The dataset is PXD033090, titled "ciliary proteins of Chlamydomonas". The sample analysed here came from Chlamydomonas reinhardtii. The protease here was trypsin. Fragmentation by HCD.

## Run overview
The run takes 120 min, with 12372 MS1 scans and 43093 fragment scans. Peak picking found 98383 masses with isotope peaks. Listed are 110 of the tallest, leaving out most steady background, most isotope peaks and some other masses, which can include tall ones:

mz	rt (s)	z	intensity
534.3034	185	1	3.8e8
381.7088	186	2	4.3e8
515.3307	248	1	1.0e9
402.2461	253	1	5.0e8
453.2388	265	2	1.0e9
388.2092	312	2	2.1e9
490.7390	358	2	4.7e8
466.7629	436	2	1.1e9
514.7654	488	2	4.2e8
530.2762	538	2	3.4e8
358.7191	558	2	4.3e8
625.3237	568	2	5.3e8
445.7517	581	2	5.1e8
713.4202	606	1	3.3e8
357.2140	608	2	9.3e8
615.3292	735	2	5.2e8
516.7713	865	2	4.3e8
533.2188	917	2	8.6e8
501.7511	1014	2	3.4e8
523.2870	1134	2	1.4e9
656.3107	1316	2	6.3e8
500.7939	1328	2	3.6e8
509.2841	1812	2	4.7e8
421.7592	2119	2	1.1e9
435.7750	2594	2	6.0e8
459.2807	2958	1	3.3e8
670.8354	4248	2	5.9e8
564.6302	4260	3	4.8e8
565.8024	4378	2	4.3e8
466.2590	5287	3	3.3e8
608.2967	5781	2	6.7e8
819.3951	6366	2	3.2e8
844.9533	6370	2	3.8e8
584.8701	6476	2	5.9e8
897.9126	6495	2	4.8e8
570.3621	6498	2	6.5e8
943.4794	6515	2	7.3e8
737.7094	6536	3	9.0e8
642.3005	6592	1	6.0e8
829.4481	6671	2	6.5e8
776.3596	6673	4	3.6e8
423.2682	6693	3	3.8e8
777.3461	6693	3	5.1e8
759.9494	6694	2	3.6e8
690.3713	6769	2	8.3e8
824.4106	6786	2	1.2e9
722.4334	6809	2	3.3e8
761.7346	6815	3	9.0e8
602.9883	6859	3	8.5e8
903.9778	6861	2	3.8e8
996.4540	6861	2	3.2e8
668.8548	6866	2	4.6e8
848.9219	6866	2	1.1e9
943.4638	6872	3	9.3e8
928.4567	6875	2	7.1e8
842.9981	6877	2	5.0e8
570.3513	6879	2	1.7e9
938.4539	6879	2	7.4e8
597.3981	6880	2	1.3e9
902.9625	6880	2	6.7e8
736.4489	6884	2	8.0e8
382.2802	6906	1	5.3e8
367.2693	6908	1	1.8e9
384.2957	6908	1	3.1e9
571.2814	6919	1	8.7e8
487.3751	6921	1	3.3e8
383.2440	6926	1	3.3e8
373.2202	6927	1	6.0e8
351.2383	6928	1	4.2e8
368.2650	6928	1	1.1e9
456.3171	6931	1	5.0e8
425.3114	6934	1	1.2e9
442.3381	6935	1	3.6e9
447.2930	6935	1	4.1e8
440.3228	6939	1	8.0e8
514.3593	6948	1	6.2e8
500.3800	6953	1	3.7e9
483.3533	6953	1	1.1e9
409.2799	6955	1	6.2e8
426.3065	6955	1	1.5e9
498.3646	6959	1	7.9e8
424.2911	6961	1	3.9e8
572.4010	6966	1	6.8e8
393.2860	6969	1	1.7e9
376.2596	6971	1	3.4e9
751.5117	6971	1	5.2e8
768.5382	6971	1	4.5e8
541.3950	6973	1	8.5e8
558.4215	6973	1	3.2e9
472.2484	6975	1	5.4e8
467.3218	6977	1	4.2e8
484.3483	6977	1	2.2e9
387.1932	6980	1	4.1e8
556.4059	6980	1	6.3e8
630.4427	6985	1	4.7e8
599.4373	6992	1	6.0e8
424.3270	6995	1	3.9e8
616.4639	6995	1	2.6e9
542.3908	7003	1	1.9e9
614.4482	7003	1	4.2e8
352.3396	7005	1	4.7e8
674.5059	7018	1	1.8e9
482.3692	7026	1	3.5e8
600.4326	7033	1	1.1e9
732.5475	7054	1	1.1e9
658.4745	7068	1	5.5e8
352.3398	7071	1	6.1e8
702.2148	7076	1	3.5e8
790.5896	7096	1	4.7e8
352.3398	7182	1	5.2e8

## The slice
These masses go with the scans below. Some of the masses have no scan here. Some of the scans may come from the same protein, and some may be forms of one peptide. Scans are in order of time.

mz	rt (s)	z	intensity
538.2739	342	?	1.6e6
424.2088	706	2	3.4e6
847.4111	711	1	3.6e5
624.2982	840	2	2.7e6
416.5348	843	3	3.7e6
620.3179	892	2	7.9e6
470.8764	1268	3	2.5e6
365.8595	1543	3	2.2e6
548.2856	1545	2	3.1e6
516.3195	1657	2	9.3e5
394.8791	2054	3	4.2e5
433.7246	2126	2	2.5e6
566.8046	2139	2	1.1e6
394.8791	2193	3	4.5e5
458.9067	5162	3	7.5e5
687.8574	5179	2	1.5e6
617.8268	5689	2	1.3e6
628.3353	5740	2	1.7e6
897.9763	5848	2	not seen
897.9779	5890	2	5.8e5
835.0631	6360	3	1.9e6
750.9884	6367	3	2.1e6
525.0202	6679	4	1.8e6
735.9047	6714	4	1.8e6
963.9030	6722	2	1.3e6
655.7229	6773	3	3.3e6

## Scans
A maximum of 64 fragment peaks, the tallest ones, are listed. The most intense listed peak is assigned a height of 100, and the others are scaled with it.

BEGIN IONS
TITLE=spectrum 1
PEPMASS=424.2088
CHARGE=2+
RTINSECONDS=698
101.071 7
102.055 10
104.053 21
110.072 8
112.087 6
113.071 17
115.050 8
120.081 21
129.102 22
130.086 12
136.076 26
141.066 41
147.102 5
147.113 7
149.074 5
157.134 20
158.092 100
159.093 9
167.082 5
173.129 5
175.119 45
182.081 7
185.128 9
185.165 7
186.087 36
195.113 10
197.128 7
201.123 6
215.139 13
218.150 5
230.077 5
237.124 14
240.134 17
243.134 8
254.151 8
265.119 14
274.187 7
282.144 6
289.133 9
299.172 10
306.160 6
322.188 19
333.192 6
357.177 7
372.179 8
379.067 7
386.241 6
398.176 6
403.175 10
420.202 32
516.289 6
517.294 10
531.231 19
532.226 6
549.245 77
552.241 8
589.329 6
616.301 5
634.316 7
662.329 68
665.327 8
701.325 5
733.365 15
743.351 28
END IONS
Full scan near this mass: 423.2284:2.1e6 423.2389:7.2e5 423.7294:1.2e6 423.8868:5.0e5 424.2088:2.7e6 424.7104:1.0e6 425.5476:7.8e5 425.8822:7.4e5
ID: NALENMR
Estimated confidence: 0.99
From: Uncharacterized protein (CHLRE_10g424000v5, A0A2K3D9D7)
Matched peaks: 102.055 = E immonium, 104.053 = M immonium, 112.087 = R-NH3 immonium, 157.134 = int AL-CO, 158.092 = a2, 175.119 = y1, 185.128 = int AL, 186.087 = b2, 215.139 = int LE-CO, 243.134 = int LE, 282.144 = b3-NH3, 289.133 = y2-NH3, 299.172 = b3, 306.160 = y2, 357.177 = int LEN, 403.175 = y3-NH3, 420.202 = y3, 531.231 = y4-H2O, 549.245 = y4, 662.329 = y5, 733.365 = y6

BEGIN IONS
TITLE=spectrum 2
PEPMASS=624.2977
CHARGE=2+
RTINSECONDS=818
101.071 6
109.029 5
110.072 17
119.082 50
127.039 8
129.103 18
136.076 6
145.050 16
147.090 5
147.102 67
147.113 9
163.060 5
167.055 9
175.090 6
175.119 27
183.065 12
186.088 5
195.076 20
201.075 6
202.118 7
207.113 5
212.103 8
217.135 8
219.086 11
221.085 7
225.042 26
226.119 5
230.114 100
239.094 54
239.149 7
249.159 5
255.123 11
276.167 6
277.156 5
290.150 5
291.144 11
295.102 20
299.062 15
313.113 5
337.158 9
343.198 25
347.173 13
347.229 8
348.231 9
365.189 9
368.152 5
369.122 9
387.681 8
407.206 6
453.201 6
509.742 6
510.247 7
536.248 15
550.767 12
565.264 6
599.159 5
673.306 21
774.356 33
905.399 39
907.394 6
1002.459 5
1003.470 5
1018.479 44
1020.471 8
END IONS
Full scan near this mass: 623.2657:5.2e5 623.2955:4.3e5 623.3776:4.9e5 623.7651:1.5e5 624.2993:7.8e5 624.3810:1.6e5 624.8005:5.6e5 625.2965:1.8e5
ID: TQLMTHEMTR
Estimated confidence: 0.99
From: Uncharacterized protein (CHLRE_10g424000v5, A0A2K3D9D7)
Matched peaks: 101.071 = Q immonium, 110.072 = H immonium, 175.119 = y1, 202.118 = a2, 212.103 = b2-H2O, 230.114 = b2, 276.167 = y2, 337.158 = y5++, 343.198 = b3, 387.681 = y6++, 407.206 = y3, 453.201 = y7++, 509.742 = y8++, 510.247 = y8++ 13C, 536.248 = y4, 565.264 = y9-NH3++, 673.306 = y5, 774.356 = y6, 905.399 = y7, 1018.479 = y8

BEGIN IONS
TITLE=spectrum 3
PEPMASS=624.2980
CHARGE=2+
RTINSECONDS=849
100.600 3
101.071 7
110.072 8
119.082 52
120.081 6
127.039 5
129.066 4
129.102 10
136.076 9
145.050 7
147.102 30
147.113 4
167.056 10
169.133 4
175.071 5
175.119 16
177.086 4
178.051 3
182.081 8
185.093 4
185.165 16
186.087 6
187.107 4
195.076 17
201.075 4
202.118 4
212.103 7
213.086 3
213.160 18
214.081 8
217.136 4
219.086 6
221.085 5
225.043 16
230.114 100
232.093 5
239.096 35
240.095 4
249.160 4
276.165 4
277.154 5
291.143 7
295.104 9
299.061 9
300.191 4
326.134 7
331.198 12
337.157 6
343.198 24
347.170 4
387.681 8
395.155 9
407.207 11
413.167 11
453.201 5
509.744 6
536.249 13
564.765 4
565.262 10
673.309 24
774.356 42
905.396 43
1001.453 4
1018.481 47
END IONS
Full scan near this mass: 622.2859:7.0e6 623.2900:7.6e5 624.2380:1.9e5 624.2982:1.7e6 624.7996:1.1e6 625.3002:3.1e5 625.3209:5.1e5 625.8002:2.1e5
Same precursor as scan 2. Shared peaks include scan 2's y5, y5++, y6, y6++, y7, y7++, y8 and y8++.
ID: TQLMTHEMTR
Estimated confidence: 0.99
From: Uncharacterized protein (CHLRE_10g424000v5, A0A2K3D9D7)
Matched peaks: 101.071 = Q immonium, 110.072 = H immonium, 175.119 = y1, 202.118 = a2, 212.103 = b2-H2O, 213.086 = b2-NH3, 230.114 = b2, 276.165 = y2, 337.157 = y5++, 343.198 = b3, 387.681 = y6++, 407.207 = y3, 453.201 = y7++, 509.744 = y8++, 536.249 = y4, 564.765 = y9-H2O++, 565.262 = y9-NH3++, 673.309 = y5, 774.356 = y6, 905.396 = y7, 1001.453 = y8-NH3, 1018.481 = y8

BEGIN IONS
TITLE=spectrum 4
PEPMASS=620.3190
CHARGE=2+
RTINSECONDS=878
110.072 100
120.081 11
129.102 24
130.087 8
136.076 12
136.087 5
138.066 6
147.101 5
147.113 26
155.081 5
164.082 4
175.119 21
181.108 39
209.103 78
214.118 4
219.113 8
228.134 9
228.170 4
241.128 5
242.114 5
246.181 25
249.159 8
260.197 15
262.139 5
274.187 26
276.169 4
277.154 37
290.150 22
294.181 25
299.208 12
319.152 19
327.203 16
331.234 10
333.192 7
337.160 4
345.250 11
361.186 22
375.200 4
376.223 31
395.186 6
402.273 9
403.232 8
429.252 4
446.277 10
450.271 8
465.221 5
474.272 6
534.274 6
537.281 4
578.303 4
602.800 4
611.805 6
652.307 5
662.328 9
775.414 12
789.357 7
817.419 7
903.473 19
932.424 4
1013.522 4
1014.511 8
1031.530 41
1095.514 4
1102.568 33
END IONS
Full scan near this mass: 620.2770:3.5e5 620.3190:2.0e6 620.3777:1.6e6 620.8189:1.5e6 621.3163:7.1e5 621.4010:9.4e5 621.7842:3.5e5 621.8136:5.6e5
ID: HAQQLQMEVR
Estimated confidence: 0.99
From: Uncharacterized protein (CHLRE_10g424000v5, A0A2K3D9D7)
Matched peaks: 110.072 = H immonium, 175.119 = y1, 181.108 = a2, 209.103 = b2, 274.187 = y2, 319.152 = b3-H2O, 337.160 = b3, 403.232 = y3, 465.221 = b4, 534.274 = y4, 578.303 = b5, 611.805 = parent-NH3++, 662.328 = y5, 775.414 = y6, 903.473 = y7, 1013.522 = y8-H2O, 1014.511 = y8-NH3, 1031.530 = y8, 1102.568 = y9

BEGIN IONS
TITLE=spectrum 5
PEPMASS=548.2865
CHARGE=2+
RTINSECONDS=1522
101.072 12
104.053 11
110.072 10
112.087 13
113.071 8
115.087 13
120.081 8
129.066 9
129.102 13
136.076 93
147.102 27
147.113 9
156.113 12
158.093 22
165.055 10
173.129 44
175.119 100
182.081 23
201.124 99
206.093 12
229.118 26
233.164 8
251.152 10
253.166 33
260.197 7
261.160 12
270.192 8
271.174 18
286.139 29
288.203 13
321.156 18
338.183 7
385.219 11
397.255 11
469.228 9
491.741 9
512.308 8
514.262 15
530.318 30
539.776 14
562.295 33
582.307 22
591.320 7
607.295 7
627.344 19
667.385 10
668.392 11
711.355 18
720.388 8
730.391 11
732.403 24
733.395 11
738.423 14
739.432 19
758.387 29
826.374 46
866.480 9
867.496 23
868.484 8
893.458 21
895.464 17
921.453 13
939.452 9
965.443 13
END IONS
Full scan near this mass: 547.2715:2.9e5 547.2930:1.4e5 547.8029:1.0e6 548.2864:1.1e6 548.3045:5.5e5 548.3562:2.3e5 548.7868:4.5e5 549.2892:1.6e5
ID: LRDELMYR
Estimated confidence: 0.99
From: Uncharacterized protein (CHLRE_10g424000v5, A0A2K3D9D7)
Matched peaks: 104.053 = M immonium, 112.087 = R-NH3 immonium, 136.076 = Y immonium, 158.093 = y1-NH3, 175.119 = y1, 253.166 = b2-NH3, 270.192 = b2, 321.156 = y2-NH3, 338.183 = y2, 385.219 = b3, 469.228 = y3, 491.741 = y7++, 514.262 = b4, 539.776 = parent-NH3++, 582.307 = y4, 627.344 = b5, 711.355 = y5, 730.391 = a6, 758.387 = b6, 826.374 = y6, 893.458 = a7, 921.453 = b7, 965.443 = y7-NH3
Further peaks fit a co-eluting peptide: DLGAAAQAHLK (2+, m/z 547.80): 147.113 = y1, 229.118 = b2, 260.197 = y2, 286.139 = b3, 397.255 = y3, 667.385 = y6, 738.423 = y7, 866.480 = y9

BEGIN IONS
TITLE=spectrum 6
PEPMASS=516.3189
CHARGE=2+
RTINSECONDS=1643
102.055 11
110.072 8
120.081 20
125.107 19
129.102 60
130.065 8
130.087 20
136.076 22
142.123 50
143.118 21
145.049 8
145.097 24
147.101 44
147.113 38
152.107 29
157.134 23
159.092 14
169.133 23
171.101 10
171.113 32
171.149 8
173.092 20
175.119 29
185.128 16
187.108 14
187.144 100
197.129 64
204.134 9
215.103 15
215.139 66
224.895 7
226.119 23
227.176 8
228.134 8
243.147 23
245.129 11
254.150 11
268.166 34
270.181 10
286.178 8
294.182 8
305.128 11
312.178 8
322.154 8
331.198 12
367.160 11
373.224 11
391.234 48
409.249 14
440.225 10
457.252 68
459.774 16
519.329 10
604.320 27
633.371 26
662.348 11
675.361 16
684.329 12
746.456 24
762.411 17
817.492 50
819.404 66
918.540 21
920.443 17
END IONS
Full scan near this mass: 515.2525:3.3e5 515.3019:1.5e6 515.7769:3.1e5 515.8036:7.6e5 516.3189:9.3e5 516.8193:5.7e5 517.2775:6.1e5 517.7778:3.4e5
ID: LTALNKPFK
Estimated confidence: 0.99
From: Dynein light chain Tctex1 (CHLRE_01g004250v5, O64980)
Matched peaks: 120.081 = F immonium, 129.102 = y1-H2O, 130.087 = y1-NH3, 147.113 = y1, 187.144 = a2, 197.129 = b2-H2O, 215.139 = b2, 268.166 = b3-H2O, 286.178 = b3, 294.182 = y2, 373.224 = y3-H2O, 391.234 = y3, 409.249 = y7++, 459.774 = y8++, 519.329 = y4, 633.371 = y5, 746.456 = y6, 817.492 = y7, 918.540 = y8

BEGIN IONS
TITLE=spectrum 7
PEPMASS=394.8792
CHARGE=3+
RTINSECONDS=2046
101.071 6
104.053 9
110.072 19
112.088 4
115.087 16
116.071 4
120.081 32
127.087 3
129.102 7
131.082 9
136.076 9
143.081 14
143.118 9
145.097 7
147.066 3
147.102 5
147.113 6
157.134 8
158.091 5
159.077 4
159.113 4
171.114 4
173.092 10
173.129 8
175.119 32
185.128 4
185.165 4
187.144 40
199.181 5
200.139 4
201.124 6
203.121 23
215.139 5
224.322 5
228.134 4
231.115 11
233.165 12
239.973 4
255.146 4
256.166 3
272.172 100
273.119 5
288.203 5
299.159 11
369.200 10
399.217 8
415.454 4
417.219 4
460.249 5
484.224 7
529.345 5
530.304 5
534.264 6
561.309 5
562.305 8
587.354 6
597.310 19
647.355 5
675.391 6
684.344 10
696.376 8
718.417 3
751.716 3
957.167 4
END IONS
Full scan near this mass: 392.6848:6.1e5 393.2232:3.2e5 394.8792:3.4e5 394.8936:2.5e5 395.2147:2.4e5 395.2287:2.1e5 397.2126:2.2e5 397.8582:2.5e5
ID: LSANLSLDGHR
Estimated confidence: 0.99
From: Uncharacterized protein (CHLRE_14g618300v5, A0A2K3CXT5)
Matched peaks: 110.072 = H immonium, 112.088 = R-NH3 immonium, 158.091 = y1-NH3, 173.129 = a2, 175.119 = y1, 201.124 = b2, 273.119 = int SAN, 299.159 = y5++, 369.200 = y3, 399.217 = y7++, 484.224 = y4, 597.310 = y5, 684.344 = y6

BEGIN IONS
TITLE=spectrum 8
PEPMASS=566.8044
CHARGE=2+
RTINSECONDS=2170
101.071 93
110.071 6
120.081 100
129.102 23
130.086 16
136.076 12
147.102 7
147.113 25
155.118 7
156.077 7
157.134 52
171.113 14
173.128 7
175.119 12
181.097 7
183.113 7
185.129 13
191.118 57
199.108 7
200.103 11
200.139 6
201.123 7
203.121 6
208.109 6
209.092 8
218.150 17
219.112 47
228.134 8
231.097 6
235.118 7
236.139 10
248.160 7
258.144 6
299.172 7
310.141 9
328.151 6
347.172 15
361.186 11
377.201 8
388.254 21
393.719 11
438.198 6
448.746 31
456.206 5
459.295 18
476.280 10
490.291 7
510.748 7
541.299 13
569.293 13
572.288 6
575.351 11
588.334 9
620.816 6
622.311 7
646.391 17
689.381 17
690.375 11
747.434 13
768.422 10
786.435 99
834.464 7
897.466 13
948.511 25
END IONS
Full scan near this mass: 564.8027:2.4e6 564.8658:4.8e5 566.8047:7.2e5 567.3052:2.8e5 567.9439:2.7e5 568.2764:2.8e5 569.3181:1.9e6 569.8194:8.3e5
ID: FAQPTEAGLAK
Estimated confidence: 0.99
From: Uncharacterized protein (CHLRE_10g424000v5, A0A2K3D9D7)
Matched peaks: 101.071 = Q immonium, 120.081 = F immonium, 129.102 = y1-H2O, 130.086 = y1-NH3, 147.113 = y1, 157.134 = int LA-CO, 171.113 = int GL, 181.097 = int PT-H2O, 185.129 = int LA, 191.118 = a2, 199.108 = int PT, 200.103 = int AQ, 200.139 = y2-H2O, 201.123 = y2-NH3, 218.150 = y2, 219.112 = b2, 231.097 = int TE, 310.141 = int PTE-H2O, 328.151 = int PTE, 347.172 = b3, 388.254 = y4, 393.719 = y8++, 448.746 = y9-H2O++, 456.206 = int QPTE, 459.295 = y5, 569.293 = int PTEAGL, 588.334 = y6, 689.381 = y7, 768.422 = y8-H2O, 786.435 = y8, 897.466 = y9-NH3

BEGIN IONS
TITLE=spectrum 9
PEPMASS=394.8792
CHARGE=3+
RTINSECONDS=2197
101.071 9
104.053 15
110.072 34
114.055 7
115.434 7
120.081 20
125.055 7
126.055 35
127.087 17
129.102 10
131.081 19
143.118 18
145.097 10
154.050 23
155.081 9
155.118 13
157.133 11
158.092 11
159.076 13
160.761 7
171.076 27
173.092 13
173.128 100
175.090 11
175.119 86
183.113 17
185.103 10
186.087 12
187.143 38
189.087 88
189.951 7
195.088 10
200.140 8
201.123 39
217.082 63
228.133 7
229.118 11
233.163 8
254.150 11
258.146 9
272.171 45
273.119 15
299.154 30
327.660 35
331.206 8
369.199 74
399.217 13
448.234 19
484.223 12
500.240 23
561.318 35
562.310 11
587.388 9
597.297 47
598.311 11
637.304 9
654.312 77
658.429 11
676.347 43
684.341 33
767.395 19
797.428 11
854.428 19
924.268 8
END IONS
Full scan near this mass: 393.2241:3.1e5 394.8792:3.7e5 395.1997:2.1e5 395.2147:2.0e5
Same precursor as scan 7, but 3 min later. Recurring here: that scan's b2, y1, y3, y4, y6 and y7++.
ID: LSANLSLDGHR
Estimated confidence: 0.99
From: Uncharacterized protein (CHLRE_14g618300v5, A0A2K3CXT5)
Matched peaks: 110.072 = H immonium, 158.092 = y1-NH3, 173.128 = a2, 175.119 = y1, 183.113 = b2-H2O, 185.103 = y3++, 201.123 = b2, 254.150 = b3-H2O, 273.119 = int SAN, 369.199 = y3, 399.217 = y7++, 484.223 = y4, 684.341 = y6, 797.428 = y7, 854.428 = b9-NH3

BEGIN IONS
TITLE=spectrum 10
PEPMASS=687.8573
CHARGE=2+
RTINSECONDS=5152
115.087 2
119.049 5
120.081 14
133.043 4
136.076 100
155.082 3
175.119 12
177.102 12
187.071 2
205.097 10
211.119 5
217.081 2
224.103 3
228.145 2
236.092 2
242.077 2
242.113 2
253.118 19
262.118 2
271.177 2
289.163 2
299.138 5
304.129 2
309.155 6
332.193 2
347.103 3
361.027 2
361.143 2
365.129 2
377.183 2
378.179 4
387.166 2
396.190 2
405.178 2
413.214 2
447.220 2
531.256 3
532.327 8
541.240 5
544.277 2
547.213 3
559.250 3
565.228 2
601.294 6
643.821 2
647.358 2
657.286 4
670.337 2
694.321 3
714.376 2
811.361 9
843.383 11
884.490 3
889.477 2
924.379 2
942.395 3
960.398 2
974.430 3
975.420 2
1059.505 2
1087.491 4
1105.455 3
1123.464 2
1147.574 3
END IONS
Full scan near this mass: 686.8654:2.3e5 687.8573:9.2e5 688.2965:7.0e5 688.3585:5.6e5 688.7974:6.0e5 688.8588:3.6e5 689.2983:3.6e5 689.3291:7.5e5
ID: AREELEDMILR
Estimated confidence: 0.99
From: Uncharacterized protein (CHLRE_10g424000v5, A0A2K3D9D7)
Matched peaks: 175.119 = y1, 211.119 = b2-NH3, 228.145 = b2, 271.177 = y2-NH3, 532.327 = y4, 643.821 = y10-NH3++, 647.358 = y5, 843.383 = b7, 889.477 = y7, 974.430 = b8, 1087.491 = b9, 1147.574 = y9
Further peaks fit a co-eluting peptide: GFGSDTPGPGSYYA (2+, m/z 688.30): 205.097 = b2, 253.118 = y2, 262.118 = b3, 565.228 = b6, 657.286 = y6, 811.361 = y8, 960.398 = b11, 1123.464 = b12

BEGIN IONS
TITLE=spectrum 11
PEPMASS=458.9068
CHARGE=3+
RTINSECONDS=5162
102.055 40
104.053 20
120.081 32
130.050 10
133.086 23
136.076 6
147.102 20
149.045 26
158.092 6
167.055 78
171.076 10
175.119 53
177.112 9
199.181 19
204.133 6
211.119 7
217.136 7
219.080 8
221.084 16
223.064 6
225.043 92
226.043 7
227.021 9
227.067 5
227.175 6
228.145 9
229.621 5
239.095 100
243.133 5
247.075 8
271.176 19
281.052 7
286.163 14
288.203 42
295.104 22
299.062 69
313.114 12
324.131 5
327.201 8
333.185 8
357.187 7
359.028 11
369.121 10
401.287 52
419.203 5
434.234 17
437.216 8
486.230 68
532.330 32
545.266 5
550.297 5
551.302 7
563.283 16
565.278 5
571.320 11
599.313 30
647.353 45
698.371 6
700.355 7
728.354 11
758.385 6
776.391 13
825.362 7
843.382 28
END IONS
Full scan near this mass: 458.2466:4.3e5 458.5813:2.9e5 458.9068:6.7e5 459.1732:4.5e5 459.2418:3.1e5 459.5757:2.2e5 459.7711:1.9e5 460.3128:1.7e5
The same neutral mass as scan 10, in a different charge state and at about the same time. Shared peaks include scan 10's b2, b7, y1, y4 and y5.
ID: AREELEDMILR
Estimated confidence: 0.99
From: Uncharacterized protein (CHLRE_10g424000v5, A0A2K3D9D7)
Matched peaks: 102.055 = E immonium, 104.053 = M immonium, 158.092 = y1-NH3, 175.119 = y1, 211.119 = b2-NH3, 228.145 = b2, 271.176 = y2-NH3, 288.203 = y2, 357.187 = b3, 401.287 = y3, 486.230 = b4, 532.330 = y4, 565.278 = y9-H2O++, 571.320 = a5, 599.313 = b5, 647.353 = y5, 728.354 = b6, 758.385 = y6-H2O, 776.391 = y6, 843.382 = b7
Further peaks fit a co-eluting peptide: EHGLIFLETSAR (3+, m/z 458.25): 324.131 = b3, 333.185 = y3, 434.234 = y4, 437.216 = b4, 550.297 = b5

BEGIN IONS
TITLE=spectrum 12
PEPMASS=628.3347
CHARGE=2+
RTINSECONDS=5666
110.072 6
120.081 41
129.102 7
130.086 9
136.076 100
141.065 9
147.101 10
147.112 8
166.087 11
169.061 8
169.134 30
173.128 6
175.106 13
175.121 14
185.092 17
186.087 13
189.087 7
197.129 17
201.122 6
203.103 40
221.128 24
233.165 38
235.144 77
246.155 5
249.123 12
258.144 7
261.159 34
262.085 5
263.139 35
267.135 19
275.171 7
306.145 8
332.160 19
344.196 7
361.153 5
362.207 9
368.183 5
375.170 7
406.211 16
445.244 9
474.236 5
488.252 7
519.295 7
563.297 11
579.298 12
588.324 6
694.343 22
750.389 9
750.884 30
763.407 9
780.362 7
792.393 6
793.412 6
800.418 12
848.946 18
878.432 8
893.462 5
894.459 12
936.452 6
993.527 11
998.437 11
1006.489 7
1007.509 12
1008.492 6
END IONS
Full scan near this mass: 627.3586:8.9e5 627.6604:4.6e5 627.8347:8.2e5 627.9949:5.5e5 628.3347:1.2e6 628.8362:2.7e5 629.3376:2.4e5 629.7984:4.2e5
ID: YVVTC[Carbamidomethyl]IIMQK picked at isotope +1
Estimated confidence: 0.99
From: Dynein light chain Tctex1 (CHLRE_01g004250v5, O64980)
Matched peaks: 129.102 = y1-H2O, 130.086 = y1-NH3, 136.076 = Y immonium, 147.112 = y1, 235.144 = a2, 258.144 = y2-NH3, 263.139 = b2, 275.171 = y2, 344.196 = b3-H2O, 361.153 = int VTC[Carbamidomethyl], 362.207 = b3, 375.170 = int TC[Carbamidomethyl]I, 406.211 = y3, 445.244 = b4-H2O, 474.236 = int VTC[Carbamidomethyl]I, 488.252 = y8-NH3++, 519.295 = y4, 893.462 = y7, 894.459 = y7 13C

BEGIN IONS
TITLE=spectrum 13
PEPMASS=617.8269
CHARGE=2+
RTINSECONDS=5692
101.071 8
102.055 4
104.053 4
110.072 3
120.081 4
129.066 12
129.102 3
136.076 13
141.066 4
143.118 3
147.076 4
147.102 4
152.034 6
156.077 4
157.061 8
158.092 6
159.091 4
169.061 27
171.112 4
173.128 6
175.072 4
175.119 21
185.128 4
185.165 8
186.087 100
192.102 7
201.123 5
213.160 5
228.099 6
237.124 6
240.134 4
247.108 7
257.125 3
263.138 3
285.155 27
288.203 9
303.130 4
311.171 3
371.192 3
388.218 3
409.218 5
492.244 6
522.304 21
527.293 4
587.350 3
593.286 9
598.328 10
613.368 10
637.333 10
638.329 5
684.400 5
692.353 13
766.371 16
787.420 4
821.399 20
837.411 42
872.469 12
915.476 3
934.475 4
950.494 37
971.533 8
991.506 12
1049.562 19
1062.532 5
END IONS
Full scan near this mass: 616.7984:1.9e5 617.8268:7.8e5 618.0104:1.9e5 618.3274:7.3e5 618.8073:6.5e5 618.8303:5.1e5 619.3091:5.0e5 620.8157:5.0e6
ID: GQVLAEDLSFR
Estimated confidence: 0.99
From: Uncharacterized protein (CHLRE_14g618300v5, A0A2K3CXT5)
Matched peaks: 101.071 = Q immonium, 102.055 = E immonium, 120.081 = F immonium, 158.092 = a2, 169.061 = b2-NH3, 173.128 = int LS-CO, 175.119 = y1, 185.128 = int LA, 185.165 = int VL-CO, 186.087 = b2, 201.123 = int LS, 213.160 = int VL, 285.155 = b3, 409.218 = y3, 522.304 = y4, 637.333 = y5, 766.371 = y6, 837.411 = y7, 950.494 = y8, 1049.562 = y9
Further peaks fit a co-eluting peptide: YTVGMAPVELR (2+, m/z 618.33): 288.203 = y2, 613.368 = y5, 684.400 = y6, 872.469 = y8, 971.533 = y9

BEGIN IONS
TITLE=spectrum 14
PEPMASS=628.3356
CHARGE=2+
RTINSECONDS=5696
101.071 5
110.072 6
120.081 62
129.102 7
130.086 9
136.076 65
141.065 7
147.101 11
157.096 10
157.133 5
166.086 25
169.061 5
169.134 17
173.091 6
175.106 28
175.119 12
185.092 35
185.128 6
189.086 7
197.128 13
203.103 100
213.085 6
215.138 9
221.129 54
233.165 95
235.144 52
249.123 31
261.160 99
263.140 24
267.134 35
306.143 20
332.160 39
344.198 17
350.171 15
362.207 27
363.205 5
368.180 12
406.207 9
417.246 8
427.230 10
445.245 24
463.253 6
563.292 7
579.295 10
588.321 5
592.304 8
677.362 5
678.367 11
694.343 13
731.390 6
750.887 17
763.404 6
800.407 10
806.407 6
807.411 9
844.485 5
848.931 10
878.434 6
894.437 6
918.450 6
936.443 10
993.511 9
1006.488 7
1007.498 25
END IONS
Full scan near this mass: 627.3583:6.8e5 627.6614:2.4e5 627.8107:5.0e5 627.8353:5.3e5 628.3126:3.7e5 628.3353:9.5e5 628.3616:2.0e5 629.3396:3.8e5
ID: YVVTC[Carbamidomethyl]IIMQK picked at isotope +1
Estimated confidence: 0.25
Other possibilities: something else (0.75)
From: Dynein light chain Tctex1 (CHLRE_01g004250v5, O64980), if the peptide is right
Matched peaks: 101.071 = Q immonium, 129.102 = y1-H2O, 130.086 = y1-NH3, 136.076 = Y immonium, 235.144 = a2, 263.140 = b2, 344.198 = b3-H2O, 362.207 = b3, 406.207 = y3, 445.245 = b4-H2O, 463.253 = b4

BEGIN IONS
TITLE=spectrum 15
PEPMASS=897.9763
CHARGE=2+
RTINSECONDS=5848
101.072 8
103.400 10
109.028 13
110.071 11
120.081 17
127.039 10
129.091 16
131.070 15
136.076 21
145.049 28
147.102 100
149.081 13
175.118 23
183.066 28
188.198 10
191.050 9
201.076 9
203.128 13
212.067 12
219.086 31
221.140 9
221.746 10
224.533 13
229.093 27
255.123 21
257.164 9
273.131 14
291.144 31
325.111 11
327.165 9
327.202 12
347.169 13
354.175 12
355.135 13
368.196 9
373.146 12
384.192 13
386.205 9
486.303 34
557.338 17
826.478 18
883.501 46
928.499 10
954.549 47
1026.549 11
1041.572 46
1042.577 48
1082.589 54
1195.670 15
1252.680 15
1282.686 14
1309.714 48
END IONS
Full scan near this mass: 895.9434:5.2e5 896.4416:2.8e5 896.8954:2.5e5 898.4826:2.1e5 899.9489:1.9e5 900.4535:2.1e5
ID: NNSGLGGLGAAGPTAAPLTR
Estimated confidence: 0.99
From: Uncharacterized protein (CHLRE_14g618300v5, A0A2K3CXT5)
Matched peaks: 175.118 = y1, 212.067 = b2-NH3, 229.093 = b2, 327.165 = int AGPT, 355.135 = b4-H2O, 373.146 = b4, 486.303 = y4, 557.338 = y5, 826.478 = y8, 883.501 = y9, 954.549 = y10, 1082.589 = y12, 1195.670 = y13, 1252.680 = y14, 1309.714 = y15

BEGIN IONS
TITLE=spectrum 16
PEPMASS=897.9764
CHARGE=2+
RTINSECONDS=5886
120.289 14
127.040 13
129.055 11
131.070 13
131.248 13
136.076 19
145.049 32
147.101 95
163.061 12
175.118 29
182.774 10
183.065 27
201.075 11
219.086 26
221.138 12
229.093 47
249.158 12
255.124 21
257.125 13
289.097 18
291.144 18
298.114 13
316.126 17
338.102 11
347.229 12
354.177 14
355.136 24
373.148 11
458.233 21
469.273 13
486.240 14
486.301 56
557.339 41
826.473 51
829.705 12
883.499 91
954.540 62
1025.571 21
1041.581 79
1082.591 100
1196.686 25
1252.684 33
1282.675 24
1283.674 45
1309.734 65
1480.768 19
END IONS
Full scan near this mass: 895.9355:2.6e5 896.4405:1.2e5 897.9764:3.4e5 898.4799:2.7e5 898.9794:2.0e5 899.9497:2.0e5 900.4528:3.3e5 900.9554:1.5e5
The same precursor as scan 15. The peaks in common include scan 15's y4, y5, y8, y9, y10, y12, y14 and y15.
ID: NNSGLGGLGAAGPTAAPLTR
Estimated confidence: 0.99
From: Uncharacterized protein (CHLRE_14g618300v5, A0A2K3CXT5)
Matched peaks: 175.118 = y1, 229.093 = b2, 257.125 = int GAAG, 298.114 = b3-H2O, 316.126 = b3, 355.136 = b4-H2O, 373.148 = b4, 458.233 = a5, 469.273 = y4-NH3, 486.240 = b5, 486.301 = y4, 557.339 = y5, 826.473 = y8, 883.499 = y9, 954.540 = y10, 1025.571 = y11, 1082.591 = y12, 1252.684 = y14, 1309.734 = y15

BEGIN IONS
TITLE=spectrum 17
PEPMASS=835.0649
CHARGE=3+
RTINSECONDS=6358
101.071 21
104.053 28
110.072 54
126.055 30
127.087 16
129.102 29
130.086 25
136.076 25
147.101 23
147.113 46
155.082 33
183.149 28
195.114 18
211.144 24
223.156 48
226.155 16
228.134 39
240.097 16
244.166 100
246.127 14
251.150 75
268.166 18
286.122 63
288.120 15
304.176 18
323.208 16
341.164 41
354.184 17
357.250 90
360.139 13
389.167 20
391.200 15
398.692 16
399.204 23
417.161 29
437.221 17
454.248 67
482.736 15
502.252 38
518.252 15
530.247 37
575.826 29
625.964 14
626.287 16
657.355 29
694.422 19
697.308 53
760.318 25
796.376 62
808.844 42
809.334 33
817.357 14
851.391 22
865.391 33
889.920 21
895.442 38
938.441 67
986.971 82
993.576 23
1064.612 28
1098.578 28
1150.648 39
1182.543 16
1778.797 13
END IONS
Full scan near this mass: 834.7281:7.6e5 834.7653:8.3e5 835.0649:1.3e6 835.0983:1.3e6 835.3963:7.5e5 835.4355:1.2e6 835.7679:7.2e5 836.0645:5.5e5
ID: GPMMLPPPGEMVGGGHGGGGGGGSNIPK picked at isotope +1
Estimated confidence: 0.90
From: Uncharacterized protein (CHLRE_10g424000v5, A0A2K3D9D7)
Matched peaks: 104.053 = M immonium, 110.072 = H immonium, 127.087 = a2, 129.102 = y1-H2O, 130.086 = y1-NH3, 147.113 = y1, 155.082 = b2, 226.155 = y2-H2O, 244.166 = y2, 286.122 = b3, 357.250 = y3, 360.139 = int PMM, 389.167 = a4, 417.161 = b4, 502.252 = a5, 530.247 = b5, 889.920 = y21++, 938.441 = y22++, 986.971 = y23++

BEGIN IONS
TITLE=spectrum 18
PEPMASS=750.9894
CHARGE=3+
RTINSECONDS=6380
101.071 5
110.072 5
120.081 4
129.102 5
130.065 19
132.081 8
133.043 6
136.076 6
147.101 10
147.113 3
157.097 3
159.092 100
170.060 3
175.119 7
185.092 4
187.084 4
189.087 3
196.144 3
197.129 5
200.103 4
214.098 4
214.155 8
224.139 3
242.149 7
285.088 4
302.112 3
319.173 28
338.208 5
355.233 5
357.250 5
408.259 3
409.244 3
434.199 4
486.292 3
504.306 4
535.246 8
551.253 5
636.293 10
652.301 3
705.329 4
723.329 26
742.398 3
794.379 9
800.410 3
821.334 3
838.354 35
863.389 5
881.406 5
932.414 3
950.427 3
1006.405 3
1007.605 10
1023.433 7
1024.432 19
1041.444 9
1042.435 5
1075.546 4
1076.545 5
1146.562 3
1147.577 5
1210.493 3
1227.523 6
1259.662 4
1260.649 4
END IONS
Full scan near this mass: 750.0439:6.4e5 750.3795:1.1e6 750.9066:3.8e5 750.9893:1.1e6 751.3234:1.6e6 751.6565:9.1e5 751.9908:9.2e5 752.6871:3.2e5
ID: N[Deamidated]GAGLHTAASC[Carbamidomethyl]WWDSTTDGSR
Estimated confidence: 0.98
From: Dynein light chain Tctex1 (CHLRE_01g004250v5, O64980)
Matched peaks: 110.072 = H immonium, 133.043 = C(cam) immonium, 159.092 = W immonium, 175.119 = y1, 189.087 = int ST, 242.149 = int AGL, 302.112 = int WD, 319.173 = y3, 434.199 = y4, 535.246 = y5, 551.253 = b6, 636.293 = y6, 652.301 = b7, 705.329 = b8-H2O, 794.379 = b9, 821.334 = y8-NH3, 838.354 = y8, 863.389 = b10-H2O, 881.406 = b10, 1023.433 = b11-H2O, 1024.432 = y9, 1041.444 = b11, 1227.523 = b12

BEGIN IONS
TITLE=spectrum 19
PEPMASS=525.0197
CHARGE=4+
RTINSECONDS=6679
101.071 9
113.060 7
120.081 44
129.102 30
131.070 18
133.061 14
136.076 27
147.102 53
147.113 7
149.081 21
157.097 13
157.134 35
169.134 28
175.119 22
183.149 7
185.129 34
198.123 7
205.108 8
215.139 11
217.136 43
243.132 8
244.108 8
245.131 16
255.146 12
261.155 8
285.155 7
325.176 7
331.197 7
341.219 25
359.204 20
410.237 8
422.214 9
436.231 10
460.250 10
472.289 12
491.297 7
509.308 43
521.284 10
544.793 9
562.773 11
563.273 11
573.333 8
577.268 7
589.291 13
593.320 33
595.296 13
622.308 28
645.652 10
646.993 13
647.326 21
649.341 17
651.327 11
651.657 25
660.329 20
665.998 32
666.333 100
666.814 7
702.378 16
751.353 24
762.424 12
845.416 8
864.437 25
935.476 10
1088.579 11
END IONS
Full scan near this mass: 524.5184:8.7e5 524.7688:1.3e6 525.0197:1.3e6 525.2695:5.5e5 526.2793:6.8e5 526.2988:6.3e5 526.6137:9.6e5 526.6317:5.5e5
ID: unknown

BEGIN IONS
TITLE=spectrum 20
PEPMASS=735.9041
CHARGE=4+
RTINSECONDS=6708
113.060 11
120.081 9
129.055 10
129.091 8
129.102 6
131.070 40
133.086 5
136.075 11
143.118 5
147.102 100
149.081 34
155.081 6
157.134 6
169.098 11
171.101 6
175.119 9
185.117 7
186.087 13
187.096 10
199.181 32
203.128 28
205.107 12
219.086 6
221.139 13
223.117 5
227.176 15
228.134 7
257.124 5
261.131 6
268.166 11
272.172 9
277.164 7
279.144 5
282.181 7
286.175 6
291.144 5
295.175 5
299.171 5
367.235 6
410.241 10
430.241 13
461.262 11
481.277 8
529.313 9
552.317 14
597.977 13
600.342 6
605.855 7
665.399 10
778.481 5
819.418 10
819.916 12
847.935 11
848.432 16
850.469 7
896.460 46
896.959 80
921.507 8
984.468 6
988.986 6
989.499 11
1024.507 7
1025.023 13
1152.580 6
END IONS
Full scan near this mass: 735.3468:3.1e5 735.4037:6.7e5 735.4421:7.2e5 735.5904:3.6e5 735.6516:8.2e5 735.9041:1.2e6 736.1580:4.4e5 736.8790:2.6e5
ID: no confident match

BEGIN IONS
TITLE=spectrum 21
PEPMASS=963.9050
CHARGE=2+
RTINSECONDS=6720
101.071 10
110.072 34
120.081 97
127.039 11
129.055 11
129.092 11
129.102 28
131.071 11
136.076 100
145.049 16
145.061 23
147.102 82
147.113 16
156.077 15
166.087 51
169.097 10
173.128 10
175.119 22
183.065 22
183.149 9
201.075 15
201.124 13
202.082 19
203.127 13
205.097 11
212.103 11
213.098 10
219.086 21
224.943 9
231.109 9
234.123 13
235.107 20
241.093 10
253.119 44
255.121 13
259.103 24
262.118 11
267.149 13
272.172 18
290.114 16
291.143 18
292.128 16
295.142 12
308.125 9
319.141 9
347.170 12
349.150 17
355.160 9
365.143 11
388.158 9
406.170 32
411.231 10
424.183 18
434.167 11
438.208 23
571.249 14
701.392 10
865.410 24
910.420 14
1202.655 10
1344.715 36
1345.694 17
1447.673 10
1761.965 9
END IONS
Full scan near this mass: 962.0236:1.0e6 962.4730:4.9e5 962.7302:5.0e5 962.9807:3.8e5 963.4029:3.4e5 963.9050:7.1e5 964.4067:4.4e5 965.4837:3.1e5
ID: not identified

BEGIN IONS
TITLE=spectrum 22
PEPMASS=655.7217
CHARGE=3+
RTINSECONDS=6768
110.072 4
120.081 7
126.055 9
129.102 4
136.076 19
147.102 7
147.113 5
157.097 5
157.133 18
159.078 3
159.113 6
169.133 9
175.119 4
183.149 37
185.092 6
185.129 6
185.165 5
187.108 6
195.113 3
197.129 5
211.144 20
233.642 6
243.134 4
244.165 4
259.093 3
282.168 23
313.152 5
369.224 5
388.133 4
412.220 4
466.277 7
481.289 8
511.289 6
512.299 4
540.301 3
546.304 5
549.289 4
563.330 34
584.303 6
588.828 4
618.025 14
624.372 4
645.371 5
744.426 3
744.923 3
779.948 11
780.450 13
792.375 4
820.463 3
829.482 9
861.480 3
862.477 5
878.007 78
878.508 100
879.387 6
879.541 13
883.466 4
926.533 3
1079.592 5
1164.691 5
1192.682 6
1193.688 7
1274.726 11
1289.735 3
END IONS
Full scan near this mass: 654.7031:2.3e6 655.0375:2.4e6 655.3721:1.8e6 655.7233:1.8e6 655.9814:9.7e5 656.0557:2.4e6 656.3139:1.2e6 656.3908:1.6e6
ID: LPPVAGRPPLFSGIPPPPR
Estimated confidence: 0.99
From: Uncharacterized protein (CHLRE_10g424000v5, A0A2K3D9D7)
Matched peaks: 120.081 = F immonium, 169.133 = int PV-CO, 175.119 = y1, 183.149 = a2, 195.113 = int PP, 197.129 = int PV, 211.144 = b2, 233.642 = y4++, 282.168 = y5++, 369.224 = y3, 466.277 = y4, 481.289 = int PVAGR, 546.304 = y5-NH3, 563.330 = y5, 618.025 = y18+++, 645.371 = b13++, 744.426 = y14++, 744.923 = y14++ 13C, 779.948 = y15++, 780.450 = y15++ 13C, 820.463 = y8, 829.482 = y16++, 878.007 = y17++, 878.508 = y17++ 13C, 926.533 = y18++, 1274.726 = y12, 1289.735 = b13

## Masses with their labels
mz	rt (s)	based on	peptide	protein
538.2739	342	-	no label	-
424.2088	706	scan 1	NALENMR	Uncharacterized protein (A0A2K3D9D7)
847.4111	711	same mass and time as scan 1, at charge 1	NALENMR	Uncharacterized protein (A0A2K3D9D7)
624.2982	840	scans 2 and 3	TQLMTHEMTR	Uncharacterized protein (A0A2K3D9D7)
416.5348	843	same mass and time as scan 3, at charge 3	TQLMTHEMTR	Uncharacterized protein (A0A2K3D9D7)
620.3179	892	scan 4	HAQQLQMEVR	Uncharacterized protein (A0A2K3D9D7)
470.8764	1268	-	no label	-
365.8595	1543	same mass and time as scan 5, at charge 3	LRDELMYR	Uncharacterized protein (A0A2K3D9D7)
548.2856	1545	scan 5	LRDELMYR	Uncharacterized protein (A0A2K3D9D7)
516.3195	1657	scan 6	LTALNKPFK	Dynein light chain Tctex1 (O64980)
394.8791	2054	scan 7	LSANLSLDGHR	Uncharacterized protein (A0A2K3CXT5)
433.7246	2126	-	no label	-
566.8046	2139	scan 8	FAQPTEAGLAK	Uncharacterized protein (A0A2K3D9D7)
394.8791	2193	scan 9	LSANLSLDGHR	Uncharacterized protein (A0A2K3CXT5)
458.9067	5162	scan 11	AREELEDMILR	Uncharacterized protein (A0A2K3D9D7)
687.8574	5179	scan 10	AREELEDMILR	Uncharacterized protein (A0A2K3D9D7)
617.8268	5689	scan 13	GQVLAEDLSFR	Uncharacterized protein (A0A2K3CXT5)
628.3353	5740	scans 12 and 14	YVVTC[Carbamidomethyl]IIMQK picked at isotope +1	Dynein light chain Tctex1 (O64980)
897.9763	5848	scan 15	NNSGLGGLGAAGPTAAPLTR	Uncharacterized protein (A0A2K3CXT5)
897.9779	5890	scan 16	NNSGLGGLGAAGPTAAPLTR	Uncharacterized protein (A0A2K3CXT5)
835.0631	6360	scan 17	GPMMLPPPGEMVGGGHGGGGGGGSNIPK picked at isotope +1	Uncharacterized protein (A0A2K3D9D7)
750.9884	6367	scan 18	N[Deamidated]GAGLHTAASC[Carbamidomethyl]WWDSTTDGSR	Dynein light chain Tctex1 (O64980)
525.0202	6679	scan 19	no label	-
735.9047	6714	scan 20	no label	-
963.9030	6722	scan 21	no label	-
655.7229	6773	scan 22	LPPVAGRPPLFSGIPPPPR	Uncharacterized protein (A0A2K3D9D7)

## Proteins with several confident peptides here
- Scans 1, 2, 3, 4, 5, 8, 10, 11, 17 and 22: 8 peptides of Uncharacterized protein (CHLRE_10g424000v5, A0A2K3D9D7). These scans cover residues 395-415, 474-480, 537-554, 651-697 and 799-809 of its 858 residues.
- Scans 6, 12 and 18: 3 peptides of Dynein light chain Tctex1 (CHLRE_01g004250v5, O64980). These scans cover residues 55-94 of its 114 residues. Scan 14 may belong here too.
- Scans 7, 9, 13, 15 and 16: 3 peptides of Uncharacterized protein (CHLRE_14g618300v5, A0A2K3CXT5). These scans cover residues 127-137, 198-208 and 329-348 of its 454 residues.